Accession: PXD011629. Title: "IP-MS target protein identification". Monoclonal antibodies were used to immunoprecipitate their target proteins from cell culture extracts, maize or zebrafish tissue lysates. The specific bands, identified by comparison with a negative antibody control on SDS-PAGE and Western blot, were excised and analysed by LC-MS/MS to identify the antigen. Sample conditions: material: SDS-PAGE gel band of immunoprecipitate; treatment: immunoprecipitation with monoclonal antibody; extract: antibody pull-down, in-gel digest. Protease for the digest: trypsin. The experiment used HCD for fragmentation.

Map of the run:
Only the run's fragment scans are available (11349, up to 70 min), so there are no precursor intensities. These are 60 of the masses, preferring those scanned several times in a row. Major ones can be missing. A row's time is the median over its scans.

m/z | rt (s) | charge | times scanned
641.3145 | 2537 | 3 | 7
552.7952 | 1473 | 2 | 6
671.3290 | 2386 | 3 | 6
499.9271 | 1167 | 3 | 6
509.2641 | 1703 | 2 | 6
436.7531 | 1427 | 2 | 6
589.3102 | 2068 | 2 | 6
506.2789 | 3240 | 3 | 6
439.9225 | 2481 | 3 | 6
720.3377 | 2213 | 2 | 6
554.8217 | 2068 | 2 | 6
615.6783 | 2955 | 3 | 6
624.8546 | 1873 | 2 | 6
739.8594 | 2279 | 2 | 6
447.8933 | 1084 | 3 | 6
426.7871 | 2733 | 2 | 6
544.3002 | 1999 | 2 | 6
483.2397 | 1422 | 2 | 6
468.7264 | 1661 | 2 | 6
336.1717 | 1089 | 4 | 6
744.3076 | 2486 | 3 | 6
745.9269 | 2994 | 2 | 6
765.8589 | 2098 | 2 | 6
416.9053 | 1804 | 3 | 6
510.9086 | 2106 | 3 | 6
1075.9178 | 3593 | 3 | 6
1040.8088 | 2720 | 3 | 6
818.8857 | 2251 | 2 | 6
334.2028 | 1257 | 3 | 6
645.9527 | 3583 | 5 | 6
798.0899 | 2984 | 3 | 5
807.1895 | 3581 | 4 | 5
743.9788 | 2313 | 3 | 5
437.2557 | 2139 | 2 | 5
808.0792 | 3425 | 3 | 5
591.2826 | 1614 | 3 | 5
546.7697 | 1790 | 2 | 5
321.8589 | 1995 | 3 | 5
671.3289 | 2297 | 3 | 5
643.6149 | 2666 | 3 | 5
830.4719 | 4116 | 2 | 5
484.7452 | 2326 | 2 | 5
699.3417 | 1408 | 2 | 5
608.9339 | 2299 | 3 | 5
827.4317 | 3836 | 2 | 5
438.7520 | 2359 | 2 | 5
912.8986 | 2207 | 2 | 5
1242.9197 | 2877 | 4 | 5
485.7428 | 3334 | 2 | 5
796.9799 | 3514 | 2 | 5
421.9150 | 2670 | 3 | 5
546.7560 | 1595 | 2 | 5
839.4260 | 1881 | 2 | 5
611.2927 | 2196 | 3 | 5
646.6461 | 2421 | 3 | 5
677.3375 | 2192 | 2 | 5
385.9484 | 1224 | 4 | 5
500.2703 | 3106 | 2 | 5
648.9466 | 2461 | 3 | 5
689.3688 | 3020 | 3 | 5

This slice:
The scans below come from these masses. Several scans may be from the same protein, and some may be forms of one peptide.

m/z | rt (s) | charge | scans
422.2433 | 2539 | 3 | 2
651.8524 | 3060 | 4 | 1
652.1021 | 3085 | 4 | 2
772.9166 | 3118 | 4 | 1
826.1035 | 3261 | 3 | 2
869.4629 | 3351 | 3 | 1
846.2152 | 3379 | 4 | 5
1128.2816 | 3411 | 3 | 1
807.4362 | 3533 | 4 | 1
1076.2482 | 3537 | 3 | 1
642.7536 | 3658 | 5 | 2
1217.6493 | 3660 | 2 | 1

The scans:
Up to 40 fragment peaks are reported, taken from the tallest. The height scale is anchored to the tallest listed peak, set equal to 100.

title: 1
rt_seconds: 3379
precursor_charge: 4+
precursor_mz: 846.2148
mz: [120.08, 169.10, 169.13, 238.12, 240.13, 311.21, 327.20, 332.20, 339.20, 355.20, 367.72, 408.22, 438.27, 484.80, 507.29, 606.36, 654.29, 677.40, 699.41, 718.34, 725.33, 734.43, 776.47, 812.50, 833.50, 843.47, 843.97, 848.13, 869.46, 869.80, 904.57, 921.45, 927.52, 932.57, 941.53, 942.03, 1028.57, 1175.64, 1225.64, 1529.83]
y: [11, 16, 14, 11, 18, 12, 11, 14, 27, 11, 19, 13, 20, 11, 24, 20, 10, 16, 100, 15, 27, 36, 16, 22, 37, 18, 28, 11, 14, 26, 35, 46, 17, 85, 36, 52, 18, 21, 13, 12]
Interpreted peaks: 484.80: y8^2; 843.47: y15^2; 941.53: y17^2; 869.46: y25^3; 339.20: b4; 507.29: b6; 677.40: b8; 776.47: b9; 311.21: a4; 120.08: immonium F; 843.97: y15^2 M+1; 869.80: y25^3 M+1; 942.03: y17^2 M+1
Best match: VAPAPAAVVPPTGPGM(ox)APVPTGVFTDIPISNIRR, probability 0.60

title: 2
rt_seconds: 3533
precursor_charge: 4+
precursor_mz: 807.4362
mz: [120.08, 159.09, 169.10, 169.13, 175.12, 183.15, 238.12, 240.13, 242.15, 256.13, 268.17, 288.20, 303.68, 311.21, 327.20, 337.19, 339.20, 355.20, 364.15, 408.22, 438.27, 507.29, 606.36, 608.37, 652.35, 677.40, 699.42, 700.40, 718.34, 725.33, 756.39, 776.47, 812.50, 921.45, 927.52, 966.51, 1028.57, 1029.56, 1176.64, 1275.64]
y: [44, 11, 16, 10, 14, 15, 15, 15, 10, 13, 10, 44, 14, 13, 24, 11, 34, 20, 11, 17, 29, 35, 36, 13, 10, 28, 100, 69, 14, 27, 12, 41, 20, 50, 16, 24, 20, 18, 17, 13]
Interpreted peaks: 175.12: y1; 288.20: y2; 699.42: y6; 812.50: y7; 927.52: y8; 1028.57: y9; 268.17: b3; 339.20: b4; 507.29: b6; 677.40: b8; 776.47: b9; 311.21: a4; 169.10: internal-AP; 238.12: internal-PTG-H2O; 240.13: internal-APA; 242.15: internal-AAV; 256.13: internal-PTG; 337.19: internal-APAP; 355.20: internal-VPTG; 364.15: internal-FTD; 408.22: internal-PAPAA; 438.27: internal-PAAVV; 120.08: immonium F
Best match: VAPAPAAVVPPTGPGM(ox)APVPTGVFTDIPISNIR isolated at M+1, probability 0.20; or VAPAPAAVVPPTGPGM(ox)APVPTGVFTDIPISN(deam)IR, probability 0.05
A deamidated peptide is hard to tell from a heavier isotope of the unmodified one.

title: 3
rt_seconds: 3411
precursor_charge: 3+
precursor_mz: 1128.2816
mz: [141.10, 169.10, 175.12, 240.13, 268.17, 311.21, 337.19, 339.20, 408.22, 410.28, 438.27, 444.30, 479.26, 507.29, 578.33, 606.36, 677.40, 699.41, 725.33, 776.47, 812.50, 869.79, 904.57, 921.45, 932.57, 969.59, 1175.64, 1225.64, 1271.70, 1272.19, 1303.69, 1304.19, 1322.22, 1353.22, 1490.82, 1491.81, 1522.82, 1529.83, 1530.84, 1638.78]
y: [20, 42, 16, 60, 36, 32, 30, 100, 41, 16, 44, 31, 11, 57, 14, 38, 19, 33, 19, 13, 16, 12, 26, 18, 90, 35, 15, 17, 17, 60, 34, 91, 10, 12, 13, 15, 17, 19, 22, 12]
Interpreted peaks: 175.12: y1; 444.30: y3; 969.59: y8; 1304.19: y25^2; 1522.82: y30^2; 268.17: b3; 339.20: b4; 507.29: b6; 578.33: b7; 677.40: b8; 776.47: b9; 1272.19: y25-CH4SO^2; 1490.82: y30-CH4SO^2; 311.21: a4; 240.13: internal-APA; 337.19: internal-APAP; 408.22: internal-PAPAA; 438.27: internal-PAAVV
Best match: VAPAPAAVVPPTGPGM(ox)APVPTGVFTDIPISN(deam)IRR, probability 0.55; or VAPAPAAVVPPTGP(ox)GMAPVPTGVFTDIPISN(deam)IRR, probability 0.15; or VAPAPAAVVPPTGPGM(ox)APVPTGVFTDIPISNIRR isolated at M+1, probability 0.15

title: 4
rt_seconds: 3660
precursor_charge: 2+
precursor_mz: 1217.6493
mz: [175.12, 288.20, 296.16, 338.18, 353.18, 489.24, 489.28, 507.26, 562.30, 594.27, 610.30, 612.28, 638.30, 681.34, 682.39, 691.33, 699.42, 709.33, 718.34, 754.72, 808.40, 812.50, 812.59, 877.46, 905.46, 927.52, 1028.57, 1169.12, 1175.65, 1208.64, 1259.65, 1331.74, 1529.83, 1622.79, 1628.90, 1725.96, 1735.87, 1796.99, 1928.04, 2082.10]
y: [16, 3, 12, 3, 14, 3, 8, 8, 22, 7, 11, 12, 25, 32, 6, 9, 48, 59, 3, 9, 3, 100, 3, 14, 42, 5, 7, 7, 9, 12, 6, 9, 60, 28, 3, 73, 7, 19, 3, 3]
Interpreted peaks: 175.12: y1; 288.20: y2; 489.28: y4; 699.42: y6; 812.50: y7; 927.52: y8; 1028.57: y9; 1175.65: y10; 1331.74: y12; 1529.83: y14; 1628.90: y15; 1725.96: y16; 1796.99: y17; 1928.04: y18; 2082.10: y20; 1169.12: y23^2; 296.16: b3; 353.18: b4; 507.26: b6; 638.30: b7; 709.33: b8; 905.46: b10; 1259.65: b14; 1622.79: b17; 1735.87: b18; 682.39: y6-NH3; 489.24: b6-H2O; 691.33: b8-H2O; 610.30: a7; 681.34: a8; 877.46: a10; 1208.64: p-H2O^2
Best match: PPTGPGMAPVPTGVFTDIPISNIR, probability 0.99

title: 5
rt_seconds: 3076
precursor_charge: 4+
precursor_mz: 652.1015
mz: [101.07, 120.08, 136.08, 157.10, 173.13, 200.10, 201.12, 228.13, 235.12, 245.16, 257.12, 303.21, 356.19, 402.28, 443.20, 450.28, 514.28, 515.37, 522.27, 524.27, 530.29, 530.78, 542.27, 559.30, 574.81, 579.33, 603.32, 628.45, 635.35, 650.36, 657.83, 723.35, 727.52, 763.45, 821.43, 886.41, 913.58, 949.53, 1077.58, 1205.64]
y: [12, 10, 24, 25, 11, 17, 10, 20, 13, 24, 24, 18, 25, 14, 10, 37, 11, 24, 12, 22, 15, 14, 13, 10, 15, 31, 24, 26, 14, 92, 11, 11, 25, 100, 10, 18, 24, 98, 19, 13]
Interpreted peaks: 303.21: y2; 402.28: y3; 515.37: y4; 628.45: y5; 727.52: y6; 913.58: y8; 530.29: y14^3; 579.33: y10-NH3^2; 559.30: b5-H2O; 723.35: b6-NH3; 886.41: b7-NH3; 101.07: a1; 136.08: immonium Y
Best match: QTIPHYYLSIDVNM(ox)GEVLLVRK isolated at M+1, probability 0.90

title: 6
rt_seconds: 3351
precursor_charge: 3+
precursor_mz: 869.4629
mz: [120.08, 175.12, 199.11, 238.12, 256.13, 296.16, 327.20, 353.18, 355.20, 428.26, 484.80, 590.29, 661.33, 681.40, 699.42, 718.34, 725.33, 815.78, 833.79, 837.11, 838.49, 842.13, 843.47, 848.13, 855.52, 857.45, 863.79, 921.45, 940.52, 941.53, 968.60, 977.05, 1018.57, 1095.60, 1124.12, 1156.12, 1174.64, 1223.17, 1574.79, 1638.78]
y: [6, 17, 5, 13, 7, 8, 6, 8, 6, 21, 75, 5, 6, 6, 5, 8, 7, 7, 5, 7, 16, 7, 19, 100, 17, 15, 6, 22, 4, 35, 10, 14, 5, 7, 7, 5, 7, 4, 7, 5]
Relative to scan 4, this peptide measures about 172.08 Da heavier. Recurring here: scan 4's b3, b4 and y1.
Interpreted peaks: 175.12: y1; 855.52: y7; 428.26: y7^2; 968.60: y8; 484.80: y8^2; 843.47: y15^2; 941.53: y17^2; 977.05: y18^2; 1156.12: y22^2; 837.11: y24^3; 296.16: b3; 353.18: b4; 725.33: b8; 921.45: b10; 1638.78: b17; 838.49: y7-NH3; 1124.12: y22-CH4SO^2; 590.29: b7-CH4SO; 661.33: b8-CH4SO; 857.45: b10-CH4SO; 1574.79: b17-CH4SO; 848.13: p-CH4SO^3; 863.79: p-NH3^3; 199.11: internal-PT; 238.12: internal-PTG-H2O; 256.13: internal-PTG; 355.20: internal-VPTG; 681.40: internal-PISNIR; 120.08: immonium F
Best match: PPTGPGM(ox)APVPTGVFTDIPISNIRR, probability 0.65; or PPTGP(ox)GMAPVPTGVFTDIPISNIRR, probability 0.25
Positional isomers that this scan does not fully resolve.

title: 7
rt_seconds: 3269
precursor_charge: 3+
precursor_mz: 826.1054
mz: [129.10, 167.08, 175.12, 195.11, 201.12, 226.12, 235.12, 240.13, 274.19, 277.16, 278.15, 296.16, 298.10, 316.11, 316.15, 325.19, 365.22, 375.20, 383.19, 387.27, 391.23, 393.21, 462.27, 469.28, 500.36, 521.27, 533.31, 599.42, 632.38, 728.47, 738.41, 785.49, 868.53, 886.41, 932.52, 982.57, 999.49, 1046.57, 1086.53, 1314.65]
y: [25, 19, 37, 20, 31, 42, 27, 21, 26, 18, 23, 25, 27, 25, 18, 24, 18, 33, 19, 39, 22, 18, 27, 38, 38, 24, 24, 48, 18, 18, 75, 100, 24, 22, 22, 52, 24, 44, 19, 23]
Interpreted peaks: 175.12: y1; 274.19: y2; 387.27: y3; 500.36: y4; 599.42: y5; 728.47: y6; 785.49: y7; 932.52: y8; 1046.57: y9; 868.53: y8-CH4SO; 982.57: y9-CH4SO; 325.19: b3-H2O; 886.41: b7-NH3; 999.49: b8-NH3; 1086.53: b9-NH3; 1314.65: b11-NH3; 201.12: internal-LS; 235.12: internal-PH; 277.16: internal-YL; 316.15: internal-SID
Best match: QTIPHYYLSIDVNM(ox)GEVLLVR, probability 0.90

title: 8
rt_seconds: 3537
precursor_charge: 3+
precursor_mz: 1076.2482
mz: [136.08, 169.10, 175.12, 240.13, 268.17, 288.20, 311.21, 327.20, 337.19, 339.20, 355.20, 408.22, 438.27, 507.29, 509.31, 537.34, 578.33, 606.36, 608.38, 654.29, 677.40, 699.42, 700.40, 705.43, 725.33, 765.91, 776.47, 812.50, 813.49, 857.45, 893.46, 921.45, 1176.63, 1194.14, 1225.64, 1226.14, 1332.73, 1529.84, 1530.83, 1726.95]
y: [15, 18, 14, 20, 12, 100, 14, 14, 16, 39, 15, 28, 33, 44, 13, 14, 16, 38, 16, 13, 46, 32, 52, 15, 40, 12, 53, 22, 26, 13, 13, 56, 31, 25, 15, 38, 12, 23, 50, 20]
Interpreted peaks: 175.12: y1; 288.20: y2; 700.40: y6; 813.49: y7; 1176.63: y10; 1332.73: y12; 1530.83: y14; 765.91: y14^2; 1726.95: y16; 1226.14: y24^2; 268.17: b3; 339.20: b4; 507.29: b6; 578.33: b7; 677.40: b8; 776.47: b9; 1194.14: y24-CH4SO^2; 311.21: a4; 169.10: internal-AP; 240.13: internal-APA; 337.19: internal-APAP; 355.20: internal-VPTG; 408.22: internal-PAPAA; 438.27: internal-PAAVV
Best match: VAPAPAAVVPPTGPGM(ox)APVPTGVFTDIPISN(deam)IR, probability 0.65; or VAPAPAAVVPPTGP(ox)GMAPVPTGVFTDIPISN(deam)IR, probability 0.20
Positional isomers that this scan does not fully resolve.

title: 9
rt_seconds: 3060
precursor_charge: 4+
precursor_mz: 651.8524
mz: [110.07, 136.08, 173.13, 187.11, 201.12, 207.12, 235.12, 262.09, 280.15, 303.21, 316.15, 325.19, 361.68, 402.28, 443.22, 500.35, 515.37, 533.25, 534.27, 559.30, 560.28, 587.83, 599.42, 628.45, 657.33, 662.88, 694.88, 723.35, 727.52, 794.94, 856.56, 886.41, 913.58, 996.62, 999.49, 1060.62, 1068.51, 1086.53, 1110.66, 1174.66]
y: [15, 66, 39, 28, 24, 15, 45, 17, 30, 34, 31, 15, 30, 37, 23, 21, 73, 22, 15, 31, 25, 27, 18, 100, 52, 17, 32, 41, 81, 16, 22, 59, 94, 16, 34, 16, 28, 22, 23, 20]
Against scan 7, this peptide measures about 128.09 Da heavier. Shifted by that mass: that scan's y1 to 303.21 (y2 here), y2 to 402.28 (y3 here), y3 to 515.37 (y4 here), y4 to 628.45 (y5 here), y5 to 727.52 (y6 here).
Interpreted peaks: 303.21: y2; 402.28: y3; 515.37: y4; 628.45: y5; 727.52: y6; 856.56: y7; 913.58: y8; 1060.62: y9; 1174.66: y10; 587.83: y10^2; 694.88: y12^2; 794.94: y14^2; 996.62: y9-CH4SO; 1110.66: y10-CH4SO; 662.88: y12-CH4SO^2; 325.19: b3-H2O; 559.30: b5-H2O; 560.28: b5-NH3; 280.15: b5-H2O^2; 723.35: b6-NH3; 361.68: b6-H2O^2; 886.41: b7-NH3; 443.22: b7-H2O^2; 999.49: b8-NH3; 1086.53: b9-NH3; 657.33: b11-H2O^2; 173.13: internal-LS-CO; 201.12: internal-LS; 207.12: internal-PH-CO; 235.12: internal-PH; 262.09: internal-NM(ox); 316.15: internal-SID; 110.07: immonium H; 136.08: immonium Y
Best match: QTIPHYYLSIDVNM(ox)GEVLLVRK, probability 0.99

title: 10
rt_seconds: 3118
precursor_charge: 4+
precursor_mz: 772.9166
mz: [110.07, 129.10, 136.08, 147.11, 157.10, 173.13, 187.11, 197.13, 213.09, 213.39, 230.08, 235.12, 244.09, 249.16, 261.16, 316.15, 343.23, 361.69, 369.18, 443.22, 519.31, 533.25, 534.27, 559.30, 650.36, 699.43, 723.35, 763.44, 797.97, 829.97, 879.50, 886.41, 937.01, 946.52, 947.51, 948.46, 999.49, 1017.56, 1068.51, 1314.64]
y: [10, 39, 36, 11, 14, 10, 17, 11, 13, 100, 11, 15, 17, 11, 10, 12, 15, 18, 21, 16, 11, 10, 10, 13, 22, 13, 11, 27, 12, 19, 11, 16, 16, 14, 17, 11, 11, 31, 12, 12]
Interpreted peaks: 147.11: y1; 261.16: y2; 699.43: y12^2; 829.97: y14^2; 879.50: y15^2; 937.01: y16^2; 129.10: y1-H2O; 797.97: y14-CH4SO^2; 213.09: b2-NH3; 559.30: b5-H2O; 723.35: b6-NH3; 361.69: b6-H2O^2; 886.41: b7-NH3; 443.22: b7-H2O^2; 999.49: b8-NH3; 1314.64: b11-NH3; 316.15: internal-SID; 110.07: immonium H; 136.08: immonium Y
Best match: QTIPHYYLSIDVNM(ox)GEVLLVRKELNK, probability 0.60

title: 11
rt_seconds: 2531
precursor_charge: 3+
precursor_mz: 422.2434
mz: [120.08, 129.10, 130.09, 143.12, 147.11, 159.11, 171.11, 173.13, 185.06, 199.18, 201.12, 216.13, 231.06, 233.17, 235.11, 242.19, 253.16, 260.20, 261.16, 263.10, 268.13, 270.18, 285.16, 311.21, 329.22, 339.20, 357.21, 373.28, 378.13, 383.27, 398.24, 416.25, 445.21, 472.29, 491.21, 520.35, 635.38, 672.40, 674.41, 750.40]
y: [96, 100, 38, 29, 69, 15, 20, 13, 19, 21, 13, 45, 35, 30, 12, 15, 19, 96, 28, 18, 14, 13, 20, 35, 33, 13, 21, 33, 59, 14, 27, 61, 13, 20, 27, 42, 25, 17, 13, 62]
Interpreted peaks: 147.11: y1; 260.20: y2; 373.28: y3; 520.35: y4; 635.38: y5; 750.40: y6; 216.13: b2; 329.22: b3; 416.25: b4; 129.10: y1-H2O; 130.09: y1-NH3; 242.19: y2-H2O; 311.21: b3-H2O; 398.24: b4-H2O; 173.13: internal-IS-CO; 201.12: internal-IS; 231.06: internal-N(deam)D; 233.17: internal-FI-CO; 235.11: internal-DF-CO; 261.16: internal-FI; 263.10: internal-DF; 378.13: internal-N(deam)DF; 491.21: internal-N(deam)DFI; 120.08: immonium F
Best match: SKISVN(deam)DFIIK, probability 0.99

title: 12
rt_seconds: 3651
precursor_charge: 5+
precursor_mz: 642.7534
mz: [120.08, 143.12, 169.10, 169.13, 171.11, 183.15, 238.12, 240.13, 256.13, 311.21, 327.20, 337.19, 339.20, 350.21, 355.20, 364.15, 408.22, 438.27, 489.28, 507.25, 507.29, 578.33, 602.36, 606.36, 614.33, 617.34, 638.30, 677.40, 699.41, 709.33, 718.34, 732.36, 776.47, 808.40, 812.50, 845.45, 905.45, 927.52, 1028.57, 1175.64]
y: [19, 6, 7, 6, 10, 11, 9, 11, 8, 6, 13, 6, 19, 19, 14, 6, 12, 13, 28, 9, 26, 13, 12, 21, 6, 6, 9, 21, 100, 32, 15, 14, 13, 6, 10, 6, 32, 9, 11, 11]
Against scan 4, this peptide measures about 775.45 Da heavier. The peaks in common include that scan's y4, y6, y7, y8, y9 and y10.
Interpreted peaks: 489.28: y4; 602.36: y5; 699.41: y6; 350.21: y6^2; 812.50: y7; 927.52: y8; 1028.57: y9; 1175.64: y10; 171.11: b2; 339.20: b4; 507.29: b6; 578.33: b7; 677.40: b8; 776.47: b9; 143.12: a2; 311.21: a4; 169.10: internal-AP; 238.12: internal-PTG-H2O; 240.13: internal-APA; 256.13: internal-PTG; 337.19: internal-APAP; 355.20: internal-VPTG; 364.15: internal-FTD; 408.22: internal-PAPAA; 438.27: internal-PAAVV; 507.25: internal-PPTGPG; 120.08: immonium F
Best match: VAPAPAAVVPPTGPGMAPVPTGVFTDIPISNIR, probability 0.90
Likely interfering peptide: TVHYLPILFIDQLSNR, charge 3, m/z 643.69; its peaks: 614.33: b5; 617.34: y5; 732.36: y6; 845.45: y7

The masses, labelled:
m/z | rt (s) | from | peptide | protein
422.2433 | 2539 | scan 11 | SKISVN(deam)DFIIK | DLAT
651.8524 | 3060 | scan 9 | QTIPHYYLSIDVNM(ox)GEVLLVRK | DLAT
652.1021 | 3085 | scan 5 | QTIPHYYLSIDVNM(ox)GEVLLVRK isolated at M+1 | DLAT
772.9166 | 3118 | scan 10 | QTIPHYYLSIDVNM(ox)GEVLLVRKELNK (uncertain) | DLAT, if the peptide is right
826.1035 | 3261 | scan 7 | QTIPHYYLSIDVNM(ox)GEVLLVR | DLAT
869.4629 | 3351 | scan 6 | PPTGPGM(ox)APVPTGVFTDIPISNIRR (site uncertain) | DLAT
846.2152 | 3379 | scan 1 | VAPAPAAVVPPTGPGM(ox)APVPTGVFTDIPISNIRR (uncertain) | DLAT, if the peptide is right
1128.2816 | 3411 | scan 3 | VAPAPAAVVPPTGPGM(ox)APVPTGVFTDIPISN(deam)IRR (modification uncertain) | DLAT
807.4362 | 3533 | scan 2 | VAPAPAAVVPPTGPGM(ox)APVPTGVFTDIPISNIR isolated at M+1 (only a guess) | DLAT, if the peptide is right
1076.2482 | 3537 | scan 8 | VAPAPAAVVPPTGPGM(ox)APVPTGVFTDIPISN(deam)IR (site uncertain) | DLAT
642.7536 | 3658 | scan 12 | VAPAPAAVVPPTGPGMAPVPTGVFTDIPISNIR | DLAT
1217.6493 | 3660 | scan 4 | PPTGPGMAPVPTGVFTDIPISNIR | DLAT

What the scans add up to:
- Scans 3, 4, 5, 6, 7, 8, 9, 11 and 12: 7 peptides of Dihydrolipoyllysine-residue acetyltransferase component of pyruvate dehydrogenase complex, mitochondrial (DLAT, P10515, Homo sapiens). These scans cover residues 397-430, 441-462 and 472-482 of its 647 residues. Scans 1, 2 and 10 may belong here too.